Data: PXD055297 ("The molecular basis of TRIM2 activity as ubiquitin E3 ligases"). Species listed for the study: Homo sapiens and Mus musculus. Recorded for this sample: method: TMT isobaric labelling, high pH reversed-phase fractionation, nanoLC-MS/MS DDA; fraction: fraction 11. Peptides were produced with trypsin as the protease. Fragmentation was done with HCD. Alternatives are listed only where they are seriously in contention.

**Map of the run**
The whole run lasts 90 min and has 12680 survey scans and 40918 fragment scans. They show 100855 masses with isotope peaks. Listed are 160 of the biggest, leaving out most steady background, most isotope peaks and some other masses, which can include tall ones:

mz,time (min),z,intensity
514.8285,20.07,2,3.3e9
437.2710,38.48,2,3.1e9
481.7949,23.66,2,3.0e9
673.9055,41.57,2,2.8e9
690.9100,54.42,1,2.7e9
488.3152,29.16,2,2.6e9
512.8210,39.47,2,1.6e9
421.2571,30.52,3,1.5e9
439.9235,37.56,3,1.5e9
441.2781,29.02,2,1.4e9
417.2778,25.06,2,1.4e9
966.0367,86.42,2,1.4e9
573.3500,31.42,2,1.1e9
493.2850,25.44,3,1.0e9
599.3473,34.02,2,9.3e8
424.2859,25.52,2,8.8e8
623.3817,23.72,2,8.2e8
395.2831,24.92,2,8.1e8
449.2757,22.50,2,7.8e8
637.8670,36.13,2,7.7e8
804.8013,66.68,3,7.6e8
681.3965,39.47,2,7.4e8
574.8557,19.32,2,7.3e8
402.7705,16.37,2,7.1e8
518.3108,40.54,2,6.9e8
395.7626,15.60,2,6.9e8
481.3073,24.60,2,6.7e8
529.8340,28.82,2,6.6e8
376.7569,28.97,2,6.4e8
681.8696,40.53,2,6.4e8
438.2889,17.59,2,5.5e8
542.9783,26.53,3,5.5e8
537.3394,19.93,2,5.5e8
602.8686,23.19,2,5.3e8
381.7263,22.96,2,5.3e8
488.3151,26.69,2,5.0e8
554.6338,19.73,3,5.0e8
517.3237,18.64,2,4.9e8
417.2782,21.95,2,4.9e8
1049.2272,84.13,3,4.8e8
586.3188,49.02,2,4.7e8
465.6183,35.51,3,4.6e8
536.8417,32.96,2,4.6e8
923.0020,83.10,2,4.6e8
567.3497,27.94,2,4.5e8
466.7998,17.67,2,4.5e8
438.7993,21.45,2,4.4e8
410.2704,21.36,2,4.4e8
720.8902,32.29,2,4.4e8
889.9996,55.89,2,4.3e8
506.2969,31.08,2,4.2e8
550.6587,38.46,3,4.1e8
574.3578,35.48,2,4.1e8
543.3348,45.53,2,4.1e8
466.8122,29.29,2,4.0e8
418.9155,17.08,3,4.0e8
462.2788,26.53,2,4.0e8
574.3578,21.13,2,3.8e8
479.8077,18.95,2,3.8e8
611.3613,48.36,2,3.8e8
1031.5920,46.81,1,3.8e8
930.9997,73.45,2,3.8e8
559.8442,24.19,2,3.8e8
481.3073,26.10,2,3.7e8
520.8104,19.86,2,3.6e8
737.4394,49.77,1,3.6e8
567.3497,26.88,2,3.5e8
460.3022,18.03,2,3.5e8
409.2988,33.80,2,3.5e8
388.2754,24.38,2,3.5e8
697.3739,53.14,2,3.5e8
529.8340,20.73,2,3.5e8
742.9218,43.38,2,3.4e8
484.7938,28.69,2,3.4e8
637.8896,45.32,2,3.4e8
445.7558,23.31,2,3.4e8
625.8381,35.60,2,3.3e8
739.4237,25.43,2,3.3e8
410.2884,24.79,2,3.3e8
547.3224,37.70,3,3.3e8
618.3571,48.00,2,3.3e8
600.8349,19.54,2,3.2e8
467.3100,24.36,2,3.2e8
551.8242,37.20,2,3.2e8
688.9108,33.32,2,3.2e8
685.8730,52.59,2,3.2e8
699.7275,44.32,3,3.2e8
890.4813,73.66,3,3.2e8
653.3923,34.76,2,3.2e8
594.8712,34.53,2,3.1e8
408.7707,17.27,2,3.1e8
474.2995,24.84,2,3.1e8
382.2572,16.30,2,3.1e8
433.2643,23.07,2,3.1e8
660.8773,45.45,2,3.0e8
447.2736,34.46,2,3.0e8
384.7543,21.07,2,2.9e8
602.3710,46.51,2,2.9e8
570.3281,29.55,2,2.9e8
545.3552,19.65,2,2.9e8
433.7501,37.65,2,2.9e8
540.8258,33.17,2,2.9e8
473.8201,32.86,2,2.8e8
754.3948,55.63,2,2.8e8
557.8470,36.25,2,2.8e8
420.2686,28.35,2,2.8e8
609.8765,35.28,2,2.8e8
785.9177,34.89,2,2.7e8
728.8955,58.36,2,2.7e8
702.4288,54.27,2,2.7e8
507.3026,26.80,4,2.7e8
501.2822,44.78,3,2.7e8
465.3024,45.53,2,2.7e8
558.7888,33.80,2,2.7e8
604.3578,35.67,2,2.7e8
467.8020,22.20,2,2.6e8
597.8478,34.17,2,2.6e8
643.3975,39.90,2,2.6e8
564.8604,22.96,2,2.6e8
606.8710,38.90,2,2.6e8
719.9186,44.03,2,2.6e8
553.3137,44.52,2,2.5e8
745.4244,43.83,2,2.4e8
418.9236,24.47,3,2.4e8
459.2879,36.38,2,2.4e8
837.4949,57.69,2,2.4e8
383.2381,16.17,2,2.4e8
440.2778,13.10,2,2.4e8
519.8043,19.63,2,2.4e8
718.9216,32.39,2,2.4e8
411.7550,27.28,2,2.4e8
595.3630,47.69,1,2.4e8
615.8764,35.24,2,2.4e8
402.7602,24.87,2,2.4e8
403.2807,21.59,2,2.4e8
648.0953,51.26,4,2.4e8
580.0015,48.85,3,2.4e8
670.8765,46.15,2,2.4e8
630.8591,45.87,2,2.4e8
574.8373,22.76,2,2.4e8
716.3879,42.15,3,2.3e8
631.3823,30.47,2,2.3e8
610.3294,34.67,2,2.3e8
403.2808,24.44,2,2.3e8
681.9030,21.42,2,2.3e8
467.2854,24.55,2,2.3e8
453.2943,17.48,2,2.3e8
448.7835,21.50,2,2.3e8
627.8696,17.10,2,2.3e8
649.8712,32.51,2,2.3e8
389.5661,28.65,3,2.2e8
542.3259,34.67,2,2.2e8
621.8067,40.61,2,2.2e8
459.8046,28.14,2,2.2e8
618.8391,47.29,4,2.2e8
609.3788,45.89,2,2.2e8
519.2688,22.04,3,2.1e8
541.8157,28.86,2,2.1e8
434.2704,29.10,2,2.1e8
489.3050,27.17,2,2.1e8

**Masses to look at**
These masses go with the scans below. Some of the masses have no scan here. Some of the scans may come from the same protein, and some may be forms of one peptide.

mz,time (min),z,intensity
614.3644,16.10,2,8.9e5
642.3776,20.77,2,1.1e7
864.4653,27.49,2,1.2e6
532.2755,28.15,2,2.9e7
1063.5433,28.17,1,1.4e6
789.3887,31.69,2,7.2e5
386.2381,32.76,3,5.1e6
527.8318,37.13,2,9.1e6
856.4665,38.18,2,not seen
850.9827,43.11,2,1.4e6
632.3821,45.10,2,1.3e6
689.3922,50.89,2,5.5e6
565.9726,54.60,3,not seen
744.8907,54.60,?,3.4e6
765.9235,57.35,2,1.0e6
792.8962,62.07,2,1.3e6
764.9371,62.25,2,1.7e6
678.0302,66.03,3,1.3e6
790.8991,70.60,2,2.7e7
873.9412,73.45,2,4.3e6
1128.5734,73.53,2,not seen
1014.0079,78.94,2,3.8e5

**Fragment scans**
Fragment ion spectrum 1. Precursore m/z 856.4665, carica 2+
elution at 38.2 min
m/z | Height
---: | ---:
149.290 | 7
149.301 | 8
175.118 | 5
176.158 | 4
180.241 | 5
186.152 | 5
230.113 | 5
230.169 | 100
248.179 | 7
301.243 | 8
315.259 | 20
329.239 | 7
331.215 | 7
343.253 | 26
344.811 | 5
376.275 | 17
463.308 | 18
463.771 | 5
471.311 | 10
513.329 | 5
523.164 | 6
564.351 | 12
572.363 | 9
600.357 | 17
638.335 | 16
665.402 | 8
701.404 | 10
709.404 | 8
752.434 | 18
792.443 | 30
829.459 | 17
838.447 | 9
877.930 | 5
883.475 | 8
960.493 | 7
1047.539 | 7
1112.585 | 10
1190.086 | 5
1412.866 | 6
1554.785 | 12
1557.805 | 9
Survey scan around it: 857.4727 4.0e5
ID: [+229.1629]-LQETQMSTTSK[+229.1629]
Probability correct: 0.99
From: Homeobox protein cut-like 1 (Cux1, P53564)
Ions assigned: 230.113 (internal TQ); 230.169 (whole tag); 315.259 (a1); 343.253 (b1); 376.275 (y1); 463.308 (y2); 471.311 (b2); 564.351 (y3); 572.363 (a3); 600.357 (b3); 665.402 (y4); 701.404 (b4); 752.434 (y5); 829.459 (b5); 883.475 (y6); 960.493 (b6); 1047.539 (b7); 1112.585 (y8)

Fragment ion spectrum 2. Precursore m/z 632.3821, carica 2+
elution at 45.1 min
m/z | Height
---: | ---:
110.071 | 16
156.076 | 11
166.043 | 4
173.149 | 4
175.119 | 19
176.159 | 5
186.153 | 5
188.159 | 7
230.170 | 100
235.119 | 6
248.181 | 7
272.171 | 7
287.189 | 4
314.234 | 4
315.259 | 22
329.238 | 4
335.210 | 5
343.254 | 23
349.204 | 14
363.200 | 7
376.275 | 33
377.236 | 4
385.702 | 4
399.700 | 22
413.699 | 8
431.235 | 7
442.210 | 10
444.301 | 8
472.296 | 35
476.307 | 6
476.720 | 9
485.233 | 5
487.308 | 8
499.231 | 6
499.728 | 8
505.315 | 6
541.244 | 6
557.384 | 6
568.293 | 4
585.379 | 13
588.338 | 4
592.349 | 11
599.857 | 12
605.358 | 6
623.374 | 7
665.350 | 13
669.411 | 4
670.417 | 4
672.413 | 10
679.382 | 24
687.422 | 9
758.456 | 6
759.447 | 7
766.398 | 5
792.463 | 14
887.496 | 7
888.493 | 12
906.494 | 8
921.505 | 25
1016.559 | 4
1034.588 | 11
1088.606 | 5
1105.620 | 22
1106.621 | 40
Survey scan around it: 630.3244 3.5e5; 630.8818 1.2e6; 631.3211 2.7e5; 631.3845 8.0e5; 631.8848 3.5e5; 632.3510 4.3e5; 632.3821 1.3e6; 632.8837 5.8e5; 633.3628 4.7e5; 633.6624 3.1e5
ID: [+229.1629]-IEISSEK[+229.1629]
Probability correct: 0.99
From: Centromere protein R (Itgb3bp, Q9CQ82)
Ions assigned: 230.170 (whole tag); 315.259 (a1); 343.254 (b1); 376.275 (y1); 444.301 (a2); 472.296 (b2); 487.308 (y2-H2O); 505.315 (y2); 557.384 (a3); 585.379 (b3); 592.349 (y3); 623.374 (precursor-H2O²⁺); 672.413 (b4); 679.382 (y4); 759.447 (b5); 792.463 (y5); 888.493 (b6); 921.505 (y6)
Likely co-fragmented peptide: [+229.1629]-GLSVTAEQITPHGAGAR [z=3] - 175.119 (y1); 431.235 (y5); 568.293 (y6); 665.350 (y7); 687.422 (b5); 758.456 (b6); 766.398 (y8); 887.496 (b7)

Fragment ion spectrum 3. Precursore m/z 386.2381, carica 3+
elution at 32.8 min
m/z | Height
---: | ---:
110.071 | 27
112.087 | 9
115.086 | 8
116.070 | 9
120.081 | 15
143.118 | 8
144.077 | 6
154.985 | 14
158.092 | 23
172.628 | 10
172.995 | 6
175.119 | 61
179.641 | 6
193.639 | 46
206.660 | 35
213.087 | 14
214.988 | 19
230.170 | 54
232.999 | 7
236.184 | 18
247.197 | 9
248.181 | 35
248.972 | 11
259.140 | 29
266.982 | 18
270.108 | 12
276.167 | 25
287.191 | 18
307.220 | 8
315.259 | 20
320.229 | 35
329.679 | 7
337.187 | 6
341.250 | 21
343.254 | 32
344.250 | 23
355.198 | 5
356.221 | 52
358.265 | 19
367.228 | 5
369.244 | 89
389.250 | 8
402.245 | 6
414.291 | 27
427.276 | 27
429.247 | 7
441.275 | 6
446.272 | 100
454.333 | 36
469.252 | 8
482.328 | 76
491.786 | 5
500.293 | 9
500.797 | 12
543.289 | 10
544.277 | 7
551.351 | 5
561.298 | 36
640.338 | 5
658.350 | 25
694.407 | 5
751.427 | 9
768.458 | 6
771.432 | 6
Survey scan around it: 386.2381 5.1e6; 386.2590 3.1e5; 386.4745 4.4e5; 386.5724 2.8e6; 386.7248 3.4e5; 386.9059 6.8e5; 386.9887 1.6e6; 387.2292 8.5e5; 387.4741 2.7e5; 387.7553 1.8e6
ID: [+229.1629]-RLPDGLTR
Probability correct: 0.99
From: DNA replication licensing factor MCM5 (Mcm5, P49718)
Ions assigned: 112.087 (R-NH3 immonium); 158.092 (y1-NH3); 175.119 (y1); 193.639 (b1²⁺); 213.087 (internal PD); 230.170 (whole tag); 259.140 (y2-NH3); 270.108 (internal PDG); 276.167 (y2); 329.679 (y6²⁺); 356.221 (b4²⁺); 389.250 (y3); 429.247 (y4-NH3); 441.275 (b6²⁺); 446.272 (y4); 482.328 (b2-NH3); 543.289 (y5-H2O); 544.277 (y5-NH3); 561.298 (y5); 640.338 (y6-H2O); 658.350 (y6); 694.407 (b4-NH3); 751.427 (b5-NH3); 768.458 (b5); 771.432 (y7)

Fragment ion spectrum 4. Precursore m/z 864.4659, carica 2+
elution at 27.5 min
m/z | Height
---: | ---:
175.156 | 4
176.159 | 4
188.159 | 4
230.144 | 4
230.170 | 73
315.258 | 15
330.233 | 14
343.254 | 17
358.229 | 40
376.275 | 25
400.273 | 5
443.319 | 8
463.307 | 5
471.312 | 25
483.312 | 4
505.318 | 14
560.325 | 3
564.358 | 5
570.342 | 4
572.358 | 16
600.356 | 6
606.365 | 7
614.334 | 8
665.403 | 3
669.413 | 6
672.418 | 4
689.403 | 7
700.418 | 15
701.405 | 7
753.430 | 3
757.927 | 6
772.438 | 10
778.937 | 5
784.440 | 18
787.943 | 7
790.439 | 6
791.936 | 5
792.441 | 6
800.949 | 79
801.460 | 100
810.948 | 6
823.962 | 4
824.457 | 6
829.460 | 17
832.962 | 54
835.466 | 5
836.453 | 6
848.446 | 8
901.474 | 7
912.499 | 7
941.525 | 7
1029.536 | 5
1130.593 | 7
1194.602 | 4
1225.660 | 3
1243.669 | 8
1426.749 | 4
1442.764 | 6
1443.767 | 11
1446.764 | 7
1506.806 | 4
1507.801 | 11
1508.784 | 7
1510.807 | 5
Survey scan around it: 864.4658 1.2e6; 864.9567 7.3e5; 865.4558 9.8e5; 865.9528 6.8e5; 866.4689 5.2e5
Against scan 1, this peptide measures about 16.00 Da heavier. Recurring here: scan 1's b2, b3, b4, b5, y1, y2, y3 and y4.
ID: [+229.1629]-LQETQM[+15.9949]STTSK[+229.1629]
Probability correct: 0.99
From: Homeobox protein cut-like 1 (Cux1, P53564)
Ions assigned: 230.170 (whole tag); 315.258 (a1); 343.254 (b1); 376.275 (y1); 443.319 (a2); 463.307 (y2); 471.312 (b2); 564.358 (y3); 572.358 (a3); 600.356 (b3); 665.403 (y4); 701.405 (b4); 801.460 (a5); 829.460 (b5); 835.466 (y6-CH4SO); 912.499 (b6-CH4SO)

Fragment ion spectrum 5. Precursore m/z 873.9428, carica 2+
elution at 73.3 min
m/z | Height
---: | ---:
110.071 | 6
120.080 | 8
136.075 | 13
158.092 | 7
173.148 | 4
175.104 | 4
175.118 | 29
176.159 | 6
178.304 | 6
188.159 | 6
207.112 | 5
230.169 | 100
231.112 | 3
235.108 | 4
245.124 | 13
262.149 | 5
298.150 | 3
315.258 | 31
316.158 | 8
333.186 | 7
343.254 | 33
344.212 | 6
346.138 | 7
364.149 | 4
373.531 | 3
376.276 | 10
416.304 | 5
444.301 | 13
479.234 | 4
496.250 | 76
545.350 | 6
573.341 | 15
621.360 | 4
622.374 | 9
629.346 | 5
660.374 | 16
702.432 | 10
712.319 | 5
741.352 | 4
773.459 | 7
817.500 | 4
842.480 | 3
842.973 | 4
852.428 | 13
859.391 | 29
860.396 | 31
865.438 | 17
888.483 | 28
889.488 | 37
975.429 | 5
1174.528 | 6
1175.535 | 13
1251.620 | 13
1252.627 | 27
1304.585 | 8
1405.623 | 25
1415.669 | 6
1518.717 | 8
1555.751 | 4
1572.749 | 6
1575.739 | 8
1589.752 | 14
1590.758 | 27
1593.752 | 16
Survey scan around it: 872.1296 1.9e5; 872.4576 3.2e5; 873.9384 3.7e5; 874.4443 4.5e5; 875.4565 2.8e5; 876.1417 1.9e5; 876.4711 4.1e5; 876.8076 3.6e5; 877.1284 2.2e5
ID: [+229.1629]-LTESLDFTDYASR
Probability correct: 0.99
From: Serine/threonine-protein kinase mTOR (Mtor, Q9JLN9)
Ions assigned: 120.080 (F immonium); 136.075 (Y immonium); 158.092 (y1-NH3); 175.118 (y1); 207.112 (internal YA-CO); 230.169 (whole tag); 235.108 (internal YA); 245.124 (y2-NH3); 262.149 (y2); 315.258 (a1); 316.158 (y3-NH3); 333.186 (y3); 343.254 (b1); 346.138 (internal DFT-H2O); 364.149 (internal DFT); 416.304 (a2); 444.301 (b2); 496.250 (y4); 545.350 (a3); 573.341 (b3); 660.374 (b4); 712.319 (y6); 773.459 (b5); 859.391 (y7); 860.396 (y7 isotope); 888.483 (b6); 1174.528 (y10); 1251.620 (b9); 1572.749 (b12)

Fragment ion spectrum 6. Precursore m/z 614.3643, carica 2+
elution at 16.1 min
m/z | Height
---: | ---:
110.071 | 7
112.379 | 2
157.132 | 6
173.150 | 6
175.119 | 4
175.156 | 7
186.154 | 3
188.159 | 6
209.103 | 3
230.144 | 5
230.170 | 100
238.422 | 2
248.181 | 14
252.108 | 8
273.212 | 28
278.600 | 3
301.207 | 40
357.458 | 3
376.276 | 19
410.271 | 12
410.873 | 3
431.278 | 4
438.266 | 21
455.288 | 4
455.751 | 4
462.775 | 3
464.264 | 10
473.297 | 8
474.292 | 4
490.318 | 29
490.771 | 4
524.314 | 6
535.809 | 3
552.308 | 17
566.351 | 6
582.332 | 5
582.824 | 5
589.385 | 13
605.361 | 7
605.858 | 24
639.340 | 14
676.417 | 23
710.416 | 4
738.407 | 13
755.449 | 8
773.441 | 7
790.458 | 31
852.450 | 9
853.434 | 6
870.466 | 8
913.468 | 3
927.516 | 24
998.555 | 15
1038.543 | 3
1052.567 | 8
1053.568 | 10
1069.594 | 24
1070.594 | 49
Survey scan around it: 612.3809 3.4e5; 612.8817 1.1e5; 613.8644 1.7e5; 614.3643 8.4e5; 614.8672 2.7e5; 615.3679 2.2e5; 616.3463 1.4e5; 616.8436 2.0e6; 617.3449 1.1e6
ID: [+229.1629]-AHNSVNK[+229.1629]
Probability correct: 0.99
From: Msx2-interacting protein (Spen, Q62504)
Ions assigned: 110.071 (H immonium); 230.170 (whole tag); 252.108 (internal HN); 273.212 (a1); 301.207 (b1); 376.276 (y1); 410.271 (a2); 438.266 (b2); 455.751 (y6-NH3²⁺); 464.264 (y6²⁺); 490.318 (y2); 524.314 (a3); 552.308 (b3); 589.385 (y3); 605.361 (precursor-H2O²⁺); 639.340 (b4); 676.417 (y4); 710.416 (a5); 738.407 (b5); 773.441 (y5-NH3); 790.458 (y5); 852.450 (b6); 927.516 (y6)

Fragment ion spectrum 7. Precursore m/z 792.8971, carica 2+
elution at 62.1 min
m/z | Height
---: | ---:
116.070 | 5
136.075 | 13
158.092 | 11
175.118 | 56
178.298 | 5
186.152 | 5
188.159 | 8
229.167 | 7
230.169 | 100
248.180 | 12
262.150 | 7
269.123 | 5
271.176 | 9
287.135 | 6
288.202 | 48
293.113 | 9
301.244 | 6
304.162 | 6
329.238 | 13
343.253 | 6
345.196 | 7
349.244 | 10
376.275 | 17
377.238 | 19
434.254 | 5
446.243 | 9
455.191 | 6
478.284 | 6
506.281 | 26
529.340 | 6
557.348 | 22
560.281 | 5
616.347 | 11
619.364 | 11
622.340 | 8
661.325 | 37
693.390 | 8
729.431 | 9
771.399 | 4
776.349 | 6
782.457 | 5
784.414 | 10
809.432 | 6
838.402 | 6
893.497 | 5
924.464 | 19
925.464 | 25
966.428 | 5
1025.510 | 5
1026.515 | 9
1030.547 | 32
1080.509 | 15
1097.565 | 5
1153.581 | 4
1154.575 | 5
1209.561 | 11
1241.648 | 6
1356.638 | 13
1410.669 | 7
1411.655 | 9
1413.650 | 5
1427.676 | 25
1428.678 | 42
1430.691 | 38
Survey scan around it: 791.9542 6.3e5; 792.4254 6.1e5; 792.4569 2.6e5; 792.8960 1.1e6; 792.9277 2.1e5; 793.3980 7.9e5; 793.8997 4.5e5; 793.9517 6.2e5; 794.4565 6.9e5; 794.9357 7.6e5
ID: [+229.1629]-FEIW[+3.9949]DTAGQER
Probability correct: 0.90
From: Ras-related protein Rab-5C (Rab5c, P35278) (or a close relative)
Ions assigned: 158.092 (y1-NH3); 175.118 (y1); 230.169 (whole tag); 287.135 (y2-NH3); 304.162 (y2); 349.244 (a1); 377.238 (b1); 478.284 (a2); 506.281 (b2); 560.281 (y5); 619.364 (b3); 661.325 (y6); 776.349 (y7); 809.432 (b4); 924.464 (b5); 966.428 (y8); 1025.510 (b6); 1153.581 (b8); 1154.575 (b8 isotope); 1410.669 (b10)

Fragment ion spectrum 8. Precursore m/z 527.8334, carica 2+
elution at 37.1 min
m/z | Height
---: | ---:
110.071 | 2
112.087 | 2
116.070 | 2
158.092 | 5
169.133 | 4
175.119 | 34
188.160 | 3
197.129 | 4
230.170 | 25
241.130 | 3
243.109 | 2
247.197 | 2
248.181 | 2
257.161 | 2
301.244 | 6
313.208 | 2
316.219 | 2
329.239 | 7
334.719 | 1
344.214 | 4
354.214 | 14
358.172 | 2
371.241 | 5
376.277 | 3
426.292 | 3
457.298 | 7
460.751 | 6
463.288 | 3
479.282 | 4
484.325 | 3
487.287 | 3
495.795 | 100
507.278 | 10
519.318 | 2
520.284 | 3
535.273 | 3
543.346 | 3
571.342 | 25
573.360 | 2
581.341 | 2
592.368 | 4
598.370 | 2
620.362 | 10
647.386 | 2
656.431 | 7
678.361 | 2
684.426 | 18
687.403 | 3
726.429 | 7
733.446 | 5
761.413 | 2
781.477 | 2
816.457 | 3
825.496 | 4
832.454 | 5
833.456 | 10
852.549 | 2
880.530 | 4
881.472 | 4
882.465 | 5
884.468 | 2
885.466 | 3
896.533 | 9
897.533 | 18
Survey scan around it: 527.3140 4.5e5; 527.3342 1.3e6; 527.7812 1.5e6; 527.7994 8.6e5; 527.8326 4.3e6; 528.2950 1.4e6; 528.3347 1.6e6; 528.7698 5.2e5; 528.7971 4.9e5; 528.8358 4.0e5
ID: [+229.1629]-VQNLPVR
Probability correct: 0.99
From: Msx2-interacting protein (Spen, Q62504)
Ions assigned: 112.087 (R-NH3 immonium); 158.092 (y1-NH3); 175.119 (y1); 230.170 (whole tag); 257.161 (y2-NH3); 301.244 (a1); 329.239 (b1); 354.214 (y3-NH3); 371.241 (y3); 457.298 (b2); 484.325 (y4); 519.318 (precursor-NH3²⁺); 543.346 (a3); 571.342 (b3); 581.341 (y5-NH3); 598.370 (y5); 656.431 (a4); 684.426 (b4); 726.429 (y6); 781.477 (b5)

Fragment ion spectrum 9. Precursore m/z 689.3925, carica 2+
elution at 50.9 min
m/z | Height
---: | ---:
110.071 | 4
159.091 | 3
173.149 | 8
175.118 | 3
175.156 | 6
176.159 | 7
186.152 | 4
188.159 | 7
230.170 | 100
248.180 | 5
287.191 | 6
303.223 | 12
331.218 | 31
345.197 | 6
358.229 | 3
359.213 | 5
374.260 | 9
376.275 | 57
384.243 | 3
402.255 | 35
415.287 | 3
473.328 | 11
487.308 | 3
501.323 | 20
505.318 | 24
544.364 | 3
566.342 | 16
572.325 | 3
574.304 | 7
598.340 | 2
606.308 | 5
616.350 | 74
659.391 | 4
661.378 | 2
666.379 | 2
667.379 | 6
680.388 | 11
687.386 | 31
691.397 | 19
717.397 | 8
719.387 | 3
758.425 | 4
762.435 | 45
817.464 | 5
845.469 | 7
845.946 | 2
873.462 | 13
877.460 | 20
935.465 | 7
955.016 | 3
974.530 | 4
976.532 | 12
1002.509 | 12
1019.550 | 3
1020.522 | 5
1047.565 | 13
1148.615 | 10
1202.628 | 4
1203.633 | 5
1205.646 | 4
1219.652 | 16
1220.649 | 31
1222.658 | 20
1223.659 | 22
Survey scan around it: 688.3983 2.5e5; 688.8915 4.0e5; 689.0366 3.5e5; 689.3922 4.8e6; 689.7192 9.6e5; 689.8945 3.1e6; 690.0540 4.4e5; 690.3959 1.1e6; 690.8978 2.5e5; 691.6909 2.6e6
ID: [+229.1629]-TAVDAWEK[+229.1629]
Probability correct: 0.99
From: Nucleolar complex protein 2 homolog (Noc2l, Q9WV70)
Ions assigned: 159.091 (W immonium); 230.170 (whole tag); 303.223 (a1); 331.218 (b1); 374.260 (a2); 376.275 (y1); 384.243 (b2-H2O); 402.255 (b2); 473.328 (a3); 487.308 (y2-H2O); 501.323 (b3); 505.318 (y2); 598.340 (b4-H2O); 616.350 (b4); 659.391 (a5); 680.388 (precursor-H2O²⁺); 687.386 (b5); 691.397 (y3); 762.435 (y4); 845.469 (a6); 873.462 (b6); 877.460 (y5); 976.532 (y6); 1002.509 (b7); 1047.565 (y7)

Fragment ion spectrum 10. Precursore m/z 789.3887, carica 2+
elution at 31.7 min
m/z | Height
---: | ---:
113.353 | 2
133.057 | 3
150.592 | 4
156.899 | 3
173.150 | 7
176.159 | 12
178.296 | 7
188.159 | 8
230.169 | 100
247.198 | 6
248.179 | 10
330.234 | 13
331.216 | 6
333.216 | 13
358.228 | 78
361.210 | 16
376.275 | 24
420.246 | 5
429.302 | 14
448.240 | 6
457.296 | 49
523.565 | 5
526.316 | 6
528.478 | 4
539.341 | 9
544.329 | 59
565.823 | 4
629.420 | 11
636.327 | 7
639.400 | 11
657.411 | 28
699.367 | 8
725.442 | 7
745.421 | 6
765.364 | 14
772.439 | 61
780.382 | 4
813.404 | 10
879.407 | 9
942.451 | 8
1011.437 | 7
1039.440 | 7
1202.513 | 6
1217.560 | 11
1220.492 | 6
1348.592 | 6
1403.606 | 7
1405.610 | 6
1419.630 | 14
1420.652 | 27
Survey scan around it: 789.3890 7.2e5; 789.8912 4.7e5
ID: [+229.1629]-MSSTENC[+57.0215]YK[+229.1629]
Probability correct: 0.99
From: Gamma-tubulin complex component 3 (Tubgcp3, P58854)
Ions assigned: 230.169 (whole tag); 333.216 (a1); 361.210 (b1); 376.275 (y1); 420.246 (a2); 448.240 (b2); 539.341 (y2); 636.327 (b4); 699.367 (y3); 765.364 (b5); 780.382 (precursor-H2O²⁺); 813.404 (y4); 879.407 (b6); 942.451 (y5); 1011.437 (a7); 1039.440 (b7); 1202.513 (b8); 1217.560 (y8)

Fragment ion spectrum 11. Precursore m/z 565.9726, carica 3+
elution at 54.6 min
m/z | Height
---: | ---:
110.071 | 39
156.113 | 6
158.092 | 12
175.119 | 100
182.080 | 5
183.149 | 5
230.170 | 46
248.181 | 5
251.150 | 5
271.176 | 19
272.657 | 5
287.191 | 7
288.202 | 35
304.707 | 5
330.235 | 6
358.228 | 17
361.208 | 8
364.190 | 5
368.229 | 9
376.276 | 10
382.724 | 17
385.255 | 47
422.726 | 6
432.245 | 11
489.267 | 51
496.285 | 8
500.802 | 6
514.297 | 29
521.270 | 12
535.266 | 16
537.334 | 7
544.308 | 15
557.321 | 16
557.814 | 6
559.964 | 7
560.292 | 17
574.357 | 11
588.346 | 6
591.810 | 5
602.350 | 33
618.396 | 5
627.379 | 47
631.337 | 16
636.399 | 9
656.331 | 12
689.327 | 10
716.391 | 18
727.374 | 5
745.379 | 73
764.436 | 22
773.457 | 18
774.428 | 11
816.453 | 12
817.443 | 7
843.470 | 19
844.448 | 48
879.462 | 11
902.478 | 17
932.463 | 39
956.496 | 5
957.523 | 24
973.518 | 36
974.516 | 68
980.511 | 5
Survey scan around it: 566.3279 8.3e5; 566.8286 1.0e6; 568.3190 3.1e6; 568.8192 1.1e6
ID: [+229.1629]-MAGINTDHLEPLR
Probability correct: 0.99
From: Piezo-type mechanosensitive ion channel component 1 (Piezo1, E2JF22)
Ions assigned: 110.071 (H immonium); 158.092 (y1-NH3); 175.119 (y1); 230.170 (whole tag); 251.150 (internal HL); 271.176 (y2-NH3); 288.202 (y2); 361.208 (b1); 368.229 (y3-NH3); 382.724 (y6²⁺); 385.255 (y3); 432.245 (b2); 489.267 (b3); 496.285 (y4-H2O); 514.297 (y4); 535.266 (b8²⁺); 559.964 (precursor-H2O³⁺); 560.292 (precursor-NH3³⁺); 574.357 (a4); 591.810 (b9²⁺); 602.350 (b4); 627.379 (y5); 656.331 (b10²⁺); 716.391 (b5); 764.436 (y6); 817.443 (b6); 879.462 (y7); 932.463 (b7); 980.511 (y8)

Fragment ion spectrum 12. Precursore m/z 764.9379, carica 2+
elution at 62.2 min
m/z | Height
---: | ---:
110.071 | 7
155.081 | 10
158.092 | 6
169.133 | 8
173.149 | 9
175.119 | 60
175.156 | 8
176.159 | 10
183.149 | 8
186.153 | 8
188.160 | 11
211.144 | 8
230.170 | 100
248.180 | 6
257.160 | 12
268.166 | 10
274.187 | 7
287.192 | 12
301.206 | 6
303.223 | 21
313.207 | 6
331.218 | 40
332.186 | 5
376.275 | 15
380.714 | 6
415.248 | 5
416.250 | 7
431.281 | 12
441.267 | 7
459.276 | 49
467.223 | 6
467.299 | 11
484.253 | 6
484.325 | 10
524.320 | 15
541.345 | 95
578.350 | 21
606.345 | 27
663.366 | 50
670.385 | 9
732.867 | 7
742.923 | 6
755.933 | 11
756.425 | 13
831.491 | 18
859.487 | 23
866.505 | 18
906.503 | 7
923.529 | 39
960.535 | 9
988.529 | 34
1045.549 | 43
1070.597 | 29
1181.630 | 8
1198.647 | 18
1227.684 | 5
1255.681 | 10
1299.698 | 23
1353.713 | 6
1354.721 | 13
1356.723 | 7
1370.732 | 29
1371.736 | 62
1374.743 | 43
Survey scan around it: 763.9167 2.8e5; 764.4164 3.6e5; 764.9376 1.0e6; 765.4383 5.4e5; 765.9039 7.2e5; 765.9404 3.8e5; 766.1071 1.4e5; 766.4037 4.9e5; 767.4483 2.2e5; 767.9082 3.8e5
ID: [+229.1629]-TQFGPVEGPLVR
Probability correct: 0.99
From: PR domain zinc finger protein 10 (Prdm10, Q3UTQ7)
Ions assigned: 155.081 (internal GP); 158.092 (y1-NH3); 175.119 (y1); 183.149 (internal PL-CO); 211.144 (internal PL); 230.170 (whole tag); 257.160 (y2-NH3); 268.166 (internal GPL); 274.187 (y2); 303.223 (a1); 331.218 (b1); 431.281 (a2); 441.267 (b2-H2O); 459.276 (b2); 467.299 (y4-NH3); 484.325 (y4); 524.320 (y5-NH3); 541.345 (y5); 578.350 (a3); 606.345 (b3); 663.366 (b4); 670.385 (y6); 755.933 (precursor-H2O²⁺); 756.425 (precursor-NH3²⁺); 831.491 (a6); 859.487 (b6); 866.505 (y8); 906.503 (y9-NH3); 923.529 (y9); 960.535 (a7); 988.529 (b7); 1045.549 (b8); 1070.597 (y10); 1181.630 (y11-NH3); 1198.647 (y11); 1227.684 (a10); 1255.681 (b10)

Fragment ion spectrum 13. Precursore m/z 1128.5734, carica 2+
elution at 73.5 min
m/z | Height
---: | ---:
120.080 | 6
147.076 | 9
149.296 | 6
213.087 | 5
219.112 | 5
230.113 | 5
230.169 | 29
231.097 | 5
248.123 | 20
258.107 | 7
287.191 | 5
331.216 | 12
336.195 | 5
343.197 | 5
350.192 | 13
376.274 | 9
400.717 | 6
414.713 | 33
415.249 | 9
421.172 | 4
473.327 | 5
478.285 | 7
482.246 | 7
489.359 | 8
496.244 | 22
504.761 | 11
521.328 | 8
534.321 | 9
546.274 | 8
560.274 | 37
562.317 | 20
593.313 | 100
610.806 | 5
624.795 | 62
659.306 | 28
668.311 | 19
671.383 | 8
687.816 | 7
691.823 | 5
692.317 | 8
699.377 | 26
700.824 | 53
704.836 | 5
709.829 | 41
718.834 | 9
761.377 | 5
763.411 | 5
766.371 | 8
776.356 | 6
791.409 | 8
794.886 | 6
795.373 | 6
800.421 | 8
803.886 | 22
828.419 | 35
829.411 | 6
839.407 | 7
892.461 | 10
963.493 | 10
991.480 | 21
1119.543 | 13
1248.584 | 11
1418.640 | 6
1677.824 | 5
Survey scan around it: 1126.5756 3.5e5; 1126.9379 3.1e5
ID: [+229.1629]-GQFHEYQESTIGAAFLTQ
Probability correct: 0.90
From: Ras-related protein Rab-5C (Rab5c, P35278) (or a close relative)
Ions assigned: 120.080 (F immonium); 147.076 (y1); 230.113 (y2-H2O); 230.169 (whole tag); 231.097 (y2-NH3); 248.123 (y2); 287.191 (b1); 343.197 (y3-H2O); 415.249 (b2); 421.172 (internal EYQ); 534.321 (a3); 562.317 (b3); 659.306 (b9-H2O²⁺); 668.311 (b9²⁺); 671.383 (a4); 699.377 (b4); 709.829 (b10-H2O²⁺); 718.834 (b10²⁺); 766.371 (b11-H2O²⁺); 794.886 (b12-H2O²⁺); 795.373 (b12-NH3²⁺); 800.421 (a5); 803.886 (b12²⁺); 828.419 (b5); 839.407 (b13²⁺); 991.480 (b6); 1119.543 (b7); 1248.584 (b8); 1418.640 (b10-H2O)

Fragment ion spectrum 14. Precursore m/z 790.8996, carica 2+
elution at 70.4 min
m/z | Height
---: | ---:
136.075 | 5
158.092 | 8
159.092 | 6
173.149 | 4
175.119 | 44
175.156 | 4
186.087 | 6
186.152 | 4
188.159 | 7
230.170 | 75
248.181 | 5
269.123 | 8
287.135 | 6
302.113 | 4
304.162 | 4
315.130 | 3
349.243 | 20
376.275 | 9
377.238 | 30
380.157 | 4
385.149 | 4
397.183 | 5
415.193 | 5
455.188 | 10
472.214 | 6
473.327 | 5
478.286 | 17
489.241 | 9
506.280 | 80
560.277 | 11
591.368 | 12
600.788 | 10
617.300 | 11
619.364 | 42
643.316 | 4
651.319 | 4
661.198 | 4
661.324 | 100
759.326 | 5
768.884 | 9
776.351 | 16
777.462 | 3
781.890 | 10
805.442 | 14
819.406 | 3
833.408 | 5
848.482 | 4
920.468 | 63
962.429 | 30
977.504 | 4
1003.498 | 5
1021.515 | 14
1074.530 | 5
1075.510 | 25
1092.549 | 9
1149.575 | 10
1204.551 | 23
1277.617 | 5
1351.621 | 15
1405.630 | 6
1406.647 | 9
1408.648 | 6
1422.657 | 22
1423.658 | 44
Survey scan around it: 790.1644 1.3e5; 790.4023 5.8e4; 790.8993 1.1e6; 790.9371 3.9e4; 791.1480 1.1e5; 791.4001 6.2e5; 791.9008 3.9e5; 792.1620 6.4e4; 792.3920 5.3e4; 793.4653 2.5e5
Compared with scan 7, the neutral mass is about 4.00 Da lighter. Recurring here: that scan's b1, b2, b3, y1, y2, y5, y6 and y7. Shifted by that mass: scan 7's b4 to 805.442, b5 to 920.468, b6 to 1021.515, b8 to 1149.575, y8 to 962.429.
ID: [+229.1629]-FEIWDTAGQER
Probability correct: 0.99
From: Ras-related protein Rab-5C (Rab5c, P35278) (or a close relative)
Ions assigned: 158.092 (y1-NH3); 159.092 (W immonium); 175.119 (y1); 186.087 (internal GQ); 230.170 (whole tag); 287.135 (y2-NH3); 302.113 (internal WD); 304.162 (y2); 315.130 (internal GQE); 349.243 (a1); 377.238 (b1); 415.193 (y3-NH3); 472.214 (y4-NH3); 478.286 (a2); 489.241 (y4); 506.280 (b2); 560.277 (y5); 591.368 (a3); 619.364 (b3); 643.316 (y6-H2O); 661.324 (y6); 759.326 (y7-NH3); 776.351 (y7); 781.890 (precursor-H2O²⁺); 805.442 (b4); 920.468 (b5); 962.429 (y8); 1003.498 (b6-H2O); 1021.515 (b6); 1075.510 (y9); 1092.549 (b7); 1149.575 (b8); 1204.551 (y10)

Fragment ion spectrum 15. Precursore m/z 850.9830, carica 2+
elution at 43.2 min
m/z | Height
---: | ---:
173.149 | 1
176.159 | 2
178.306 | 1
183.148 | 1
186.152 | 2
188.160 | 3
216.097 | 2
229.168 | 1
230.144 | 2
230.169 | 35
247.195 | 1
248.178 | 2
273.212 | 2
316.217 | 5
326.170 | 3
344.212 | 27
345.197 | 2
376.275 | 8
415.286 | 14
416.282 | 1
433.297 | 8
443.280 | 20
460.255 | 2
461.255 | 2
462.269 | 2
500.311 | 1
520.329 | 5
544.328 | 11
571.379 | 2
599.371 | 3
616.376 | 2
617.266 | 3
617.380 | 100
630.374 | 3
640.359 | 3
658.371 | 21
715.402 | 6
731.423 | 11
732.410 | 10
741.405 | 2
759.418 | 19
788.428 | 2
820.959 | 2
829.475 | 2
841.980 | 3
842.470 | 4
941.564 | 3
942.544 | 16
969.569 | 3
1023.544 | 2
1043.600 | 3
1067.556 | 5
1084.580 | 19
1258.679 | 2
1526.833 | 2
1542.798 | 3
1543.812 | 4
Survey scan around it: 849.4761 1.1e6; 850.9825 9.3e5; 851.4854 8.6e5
ID: [+229.1629]-NVTNTPIDPSGK[+229.1629]
Probability correct: 0.99
From: Signal-induced proliferation-associated 1-like protein 1 (SIPA1L1, O43166, Homo sapiens)
Ions assigned: 216.097 (internal TN); 230.169 (whole tag); 316.217 (a1); 326.170 (internal PID); 344.212 (b1); 376.275 (y1); 415.286 (a2); 433.297 (y2); 443.280 (b2); 520.329 (y3); 544.328 (b3); 599.371 (y4-H2O); 617.380 (y4); 630.374 (a4); 640.359 (b4-H2O); 658.371 (b4); 731.423 (a5); 732.410 (y5); 741.405 (b5-H2O); 759.418 (b5); 841.980 (precursor-H2O²⁺); 842.470 (precursor-NH3²⁺); 942.544 (y7); 1043.600 (y8); 1067.556 (b8-NH3); 1084.580 (b8); 1258.679 (y10)

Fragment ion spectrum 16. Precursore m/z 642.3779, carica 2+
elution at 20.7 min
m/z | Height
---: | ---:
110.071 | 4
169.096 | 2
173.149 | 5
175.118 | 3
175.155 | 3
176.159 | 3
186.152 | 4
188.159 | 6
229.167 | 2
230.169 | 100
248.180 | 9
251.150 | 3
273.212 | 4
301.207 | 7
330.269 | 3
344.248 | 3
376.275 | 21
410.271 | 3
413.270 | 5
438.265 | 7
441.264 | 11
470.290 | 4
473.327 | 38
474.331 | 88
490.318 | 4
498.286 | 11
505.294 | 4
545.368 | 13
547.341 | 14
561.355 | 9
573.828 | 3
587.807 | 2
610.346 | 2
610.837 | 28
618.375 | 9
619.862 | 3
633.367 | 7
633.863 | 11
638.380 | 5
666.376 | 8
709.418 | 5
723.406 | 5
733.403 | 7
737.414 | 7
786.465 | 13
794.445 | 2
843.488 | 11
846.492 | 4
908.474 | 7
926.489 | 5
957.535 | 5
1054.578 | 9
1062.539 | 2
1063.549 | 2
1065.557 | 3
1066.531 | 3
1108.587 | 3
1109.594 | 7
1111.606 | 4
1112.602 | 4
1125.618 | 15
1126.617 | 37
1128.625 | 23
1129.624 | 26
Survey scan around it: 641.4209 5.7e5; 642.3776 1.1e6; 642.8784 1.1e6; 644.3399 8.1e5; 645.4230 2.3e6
ID: [+229.1629]-PNGPAAGNK[+229.1629]
Probability correct: 0.99
From: Ras-related protein Rab-5C (Rab5c, P35278)
Ions assigned: 230.169 (whole tag); 376.275 (y1); 413.270 (a2); 441.264 (b2); 470.290 (a3); 490.318 (y2); 498.286 (b3); 547.341 (y3); 618.375 (y4); 633.367 (precursor-H2O²⁺); 633.863 (precursor-NH3²⁺); 638.380 (a5); 666.376 (b5); 709.418 (a6); 737.414 (b6); 786.465 (y6); 843.488 (y7); 908.474 (b8); 957.535 (y8)

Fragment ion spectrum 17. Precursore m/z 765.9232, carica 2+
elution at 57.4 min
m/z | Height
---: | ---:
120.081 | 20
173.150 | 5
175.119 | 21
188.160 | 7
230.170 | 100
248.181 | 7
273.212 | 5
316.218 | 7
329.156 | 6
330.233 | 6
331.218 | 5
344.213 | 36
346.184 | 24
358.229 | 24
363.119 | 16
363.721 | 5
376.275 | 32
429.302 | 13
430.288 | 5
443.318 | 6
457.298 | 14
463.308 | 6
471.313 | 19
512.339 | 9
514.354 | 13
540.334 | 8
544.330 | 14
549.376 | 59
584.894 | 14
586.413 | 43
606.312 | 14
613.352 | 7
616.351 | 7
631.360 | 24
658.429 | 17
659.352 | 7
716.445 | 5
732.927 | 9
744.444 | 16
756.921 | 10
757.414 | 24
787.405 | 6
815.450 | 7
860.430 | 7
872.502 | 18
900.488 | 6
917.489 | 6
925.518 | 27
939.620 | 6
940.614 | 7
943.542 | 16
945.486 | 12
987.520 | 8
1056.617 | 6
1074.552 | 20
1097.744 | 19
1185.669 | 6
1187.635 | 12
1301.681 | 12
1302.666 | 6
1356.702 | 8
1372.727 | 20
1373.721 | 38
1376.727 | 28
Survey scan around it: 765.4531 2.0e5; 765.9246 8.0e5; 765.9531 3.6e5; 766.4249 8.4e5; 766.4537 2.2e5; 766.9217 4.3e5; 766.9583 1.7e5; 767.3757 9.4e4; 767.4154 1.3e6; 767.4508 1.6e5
ID: [+229.1629]-NLSSIQALEGNR
Probability correct: 0.99
From: Centromere protein R (Itgb3bp, Q9CQ82)
Ions assigned: 175.119 (y1); 230.170 (whole tag); 316.218 (a1); 329.156 (y3-NH3); 344.213 (b1); 346.184 (y3); 429.302 (a2); 457.298 (b2); 544.330 (b3); 613.352 (b4-H2O); 631.360 (b4); 659.352 (y6); 716.445 (a5); 744.444 (b5); 756.921 (precursor-H2O²⁺); 757.414 (precursor-NH3²⁺); 787.405 (y7); 872.502 (b6); 900.488 (y8); 943.542 (b7); 987.520 (y9); 1056.617 (b8); 1074.552 (y10); 1185.669 (b9); 1187.635 (y11)

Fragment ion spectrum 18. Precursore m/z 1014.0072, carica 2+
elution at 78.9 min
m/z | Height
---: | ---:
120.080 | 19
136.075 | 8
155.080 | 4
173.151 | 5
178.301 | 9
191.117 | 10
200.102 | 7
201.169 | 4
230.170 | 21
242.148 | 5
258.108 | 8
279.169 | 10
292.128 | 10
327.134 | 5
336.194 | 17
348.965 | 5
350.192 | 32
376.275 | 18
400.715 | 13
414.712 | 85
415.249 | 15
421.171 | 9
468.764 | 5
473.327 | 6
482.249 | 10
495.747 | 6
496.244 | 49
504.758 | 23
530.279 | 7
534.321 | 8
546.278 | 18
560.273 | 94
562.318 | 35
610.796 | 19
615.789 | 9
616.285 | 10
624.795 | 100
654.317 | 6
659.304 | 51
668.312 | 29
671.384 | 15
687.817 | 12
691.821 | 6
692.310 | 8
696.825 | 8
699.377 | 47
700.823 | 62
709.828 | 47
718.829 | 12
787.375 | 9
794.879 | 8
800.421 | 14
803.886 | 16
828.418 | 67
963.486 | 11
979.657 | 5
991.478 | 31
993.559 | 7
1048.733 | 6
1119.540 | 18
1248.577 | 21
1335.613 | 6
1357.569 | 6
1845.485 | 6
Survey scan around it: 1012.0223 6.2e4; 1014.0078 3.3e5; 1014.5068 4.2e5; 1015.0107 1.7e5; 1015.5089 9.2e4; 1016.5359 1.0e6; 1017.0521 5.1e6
Against scan 13, the neutral mass is about 229.13 Da lighter. Recurring here: scan 13's b4, b5, b6, b7, b8, b9²⁺, b10²⁺ and b12²⁺.
ID: [+229.1629]-GQFHEYQESTIGAAFL
Probability correct: 0.99
From: Ras-related protein Rab-5C (Rab5c, P35278) (or a close relative)
Ions assigned: 120.080 (F immonium); 136.075 (Y immonium); 200.102 (internal GAA); 230.170 (whole tag); 242.148 (internal IGA); 258.108 (internal QE); 279.169 (y2); 292.128 (internal YQ); 415.249 (b2); 421.171 (internal EYQ); 534.321 (a3); 562.318 (b3); 615.789 (b8-H2O²⁺); 616.285 (b8-NH3²⁺); 624.795 (b8²⁺); 659.304 (b9-H2O²⁺); 668.312 (b9²⁺); 671.384 (a4); 699.377 (b4); 709.828 (b10-H2O²⁺); 718.829 (b10²⁺); 794.879 (b12-H2O²⁺); 800.421 (a5); 803.886 (b12²⁺); 828.418 (b5); 963.486 (a6); 991.478 (b6); 1119.540 (b7); 1248.577 (b8); 1335.613 (b9)

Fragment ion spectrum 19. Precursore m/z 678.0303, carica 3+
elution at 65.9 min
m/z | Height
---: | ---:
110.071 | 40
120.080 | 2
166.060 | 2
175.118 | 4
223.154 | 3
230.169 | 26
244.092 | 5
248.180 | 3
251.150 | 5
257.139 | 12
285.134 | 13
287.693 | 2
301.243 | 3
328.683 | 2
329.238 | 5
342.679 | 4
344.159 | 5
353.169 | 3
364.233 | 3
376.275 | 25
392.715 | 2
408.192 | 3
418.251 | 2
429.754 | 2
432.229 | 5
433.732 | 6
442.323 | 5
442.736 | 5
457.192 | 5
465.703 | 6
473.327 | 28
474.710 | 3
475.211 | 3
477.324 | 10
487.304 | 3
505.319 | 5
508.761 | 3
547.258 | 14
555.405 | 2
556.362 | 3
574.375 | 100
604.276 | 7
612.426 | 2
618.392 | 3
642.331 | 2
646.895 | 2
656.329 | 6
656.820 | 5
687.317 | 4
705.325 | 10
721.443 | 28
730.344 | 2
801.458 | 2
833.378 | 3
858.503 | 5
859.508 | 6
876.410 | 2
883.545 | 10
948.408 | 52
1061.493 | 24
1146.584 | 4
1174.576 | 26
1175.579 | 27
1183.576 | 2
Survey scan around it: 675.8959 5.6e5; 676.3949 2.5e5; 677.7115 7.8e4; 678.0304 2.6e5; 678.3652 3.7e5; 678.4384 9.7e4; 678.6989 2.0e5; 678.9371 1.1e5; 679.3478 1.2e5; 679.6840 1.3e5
ID: [+229.1629]-SDDGTQDLLHFPTK[+229.1629]
Probability correct: 0.99
From: PR domain zinc finger protein 10 (Prdm10, Q3UTQ7)
Ions assigned: 110.071 (H immonium); 120.080 (F immonium); 223.154 (internal LH-CO); 230.169 (whole tag); 244.092 (internal QD); 251.150 (internal LH); 257.139 (internal HF-CO); 285.134 (internal HF); 287.693 (y3²⁺); 364.233 (internal LLH); 376.275 (y1); 429.754 (y5²⁺); 432.229 (b2); 477.324 (y2); 547.258 (b3); 556.362 (y3-H2O); 574.375 (y3); 604.276 (b4); 687.317 (b5-H2O); 705.325 (b5); 721.443 (y4); 833.378 (b6); 858.503 (y5); 948.408 (b7); 1061.493 (b8); 1146.584 (a9); 1174.576 (b9); 1175.579 (b9 isotope)

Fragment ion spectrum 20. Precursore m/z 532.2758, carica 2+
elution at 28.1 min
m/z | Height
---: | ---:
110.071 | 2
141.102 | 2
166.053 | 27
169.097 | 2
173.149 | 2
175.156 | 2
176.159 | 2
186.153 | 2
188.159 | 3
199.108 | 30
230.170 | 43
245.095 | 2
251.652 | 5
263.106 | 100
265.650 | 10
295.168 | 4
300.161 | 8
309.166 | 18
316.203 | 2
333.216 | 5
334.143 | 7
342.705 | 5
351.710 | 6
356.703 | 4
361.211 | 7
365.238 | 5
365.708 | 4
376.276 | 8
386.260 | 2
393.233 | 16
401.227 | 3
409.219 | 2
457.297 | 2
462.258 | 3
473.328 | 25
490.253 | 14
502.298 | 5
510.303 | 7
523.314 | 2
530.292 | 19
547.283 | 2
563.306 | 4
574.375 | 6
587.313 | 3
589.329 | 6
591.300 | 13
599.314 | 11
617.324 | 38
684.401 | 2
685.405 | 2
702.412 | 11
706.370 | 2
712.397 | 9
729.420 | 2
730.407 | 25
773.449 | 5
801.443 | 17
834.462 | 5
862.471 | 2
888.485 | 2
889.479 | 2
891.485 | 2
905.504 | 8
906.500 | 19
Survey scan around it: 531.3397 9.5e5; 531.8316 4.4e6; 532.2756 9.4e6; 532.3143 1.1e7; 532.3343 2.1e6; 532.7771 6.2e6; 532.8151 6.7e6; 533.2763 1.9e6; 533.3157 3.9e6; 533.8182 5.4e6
ID: [+229.1629]-YHSLAPM[+15.9949]
Probability correct: 0.99
From: Ras-related protein Rab-5C (Rab5c, P35278) (or a close relative)
Ions assigned: 110.071 (H immonium); 141.102 (internal AP-CO); 166.053 (y1); 169.097 (internal AP); 199.108 (y2-CH4SO); 230.170 (whole tag); 245.095 (y2-H2O); 263.106 (y2); 334.143 (y3); 356.703 (b4-H2O²⁺); 365.238 (a1); 365.708 (b4²⁺); 393.233 (b1); 401.227 (b5²⁺); 409.219 (internal HSLA); 502.298 (a2); 530.292 (b2); 589.329 (a3); 599.314 (b3-H2O); 617.324 (b3); 702.412 (a4); 712.397 (b4-H2O); 730.407 (b4); 773.449 (a5); 801.443 (b5)

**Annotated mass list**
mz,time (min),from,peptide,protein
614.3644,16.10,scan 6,[+229.1629]-AHNSVNK[+229.1629],Spen
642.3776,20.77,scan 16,[+229.1629]-PNGPAAGNK[+229.1629],Rab5c
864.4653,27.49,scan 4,[+229.1629]-LQETQM[+15.9949]STTSK[+229.1629],Cux1
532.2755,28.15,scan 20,[+229.1629]-YHSLAPM[+15.9949],Rab5c (or a close relative)
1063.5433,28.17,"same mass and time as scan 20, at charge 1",[+229.1629]-YHSLAPM[+15.9949],Rab5c (or a close relative)
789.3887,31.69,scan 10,[+229.1629]-MSSTENC[+57.0215]YK[+229.1629],Tubgcp3
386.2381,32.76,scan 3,[+229.1629]-RLPDGLTR,Mcm5
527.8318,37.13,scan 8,[+229.1629]-VQNLPVR,Spen
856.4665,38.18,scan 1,[+229.1629]-LQETQMSTTSK[+229.1629],Cux1
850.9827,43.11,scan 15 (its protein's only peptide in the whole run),[+229.1629]-NVTNTPIDPSGK[+229.1629],SIPA1L1 (rests on one peptide)
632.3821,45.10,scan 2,[+229.1629]-IEISSEK[+229.1629],Itgb3bp
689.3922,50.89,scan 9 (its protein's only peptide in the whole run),[+229.1629]-TAVDAWEK[+229.1629],Noc2l (rests on one peptide)
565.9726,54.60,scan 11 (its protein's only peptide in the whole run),[+229.1629]-MAGINTDHLEPLR,Piezo1 (rests on one peptide)
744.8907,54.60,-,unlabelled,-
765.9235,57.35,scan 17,[+229.1629]-NLSSIQALEGNR,Itgb3bp
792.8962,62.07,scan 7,[+229.1629]-FEIW[+3.9949]DTAGQER,Rab5c (or a close relative)
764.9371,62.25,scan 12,[+229.1629]-TQFGPVEGPLVR,Prdm10
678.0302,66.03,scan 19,[+229.1629]-SDDGTQDLLHFPTK[+229.1629],Prdm10
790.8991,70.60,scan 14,[+229.1629]-FEIWDTAGQER,Rab5c (or a close relative)
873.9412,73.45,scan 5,[+229.1629]-LTESLDFTDYASR,Mtor
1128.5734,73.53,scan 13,[+229.1629]-GQFHEYQESTIGAAFLTQ,Rab5c (or a close relative)
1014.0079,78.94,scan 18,[+229.1629]-GQFHEYQESTIGAAFL,Rab5c (or a close relative)

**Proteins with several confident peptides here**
- Scans 2 and 17: 2 peptides of Centromere protein R (Itgb3bp, Q9CQ82). These scans cover residues 92-98 and 105-116 of its 176 residues.
- Scans 6 and 8: 2 peptides of Msx2-interacting protein (Spen, Q62504). These scans cover residues 62-68 and 340-346 of its 3644 residues.
- Scans 7, 13, 14, 16, 18 and 20: 5 peptides of Ras-related protein Rab-5C (Rab5c, P35278). These scans cover residues 10-18, 44-61 and 72-89 of its 216 residues. 4 of the peptides could also come from a close relative.
- Scans 12 and 19: 2 peptides of PR domain zinc finger protein 10 (Prdm10, Q3UTQ7). These scans cover residues 225-236 and 418-431 of its 1184 residues.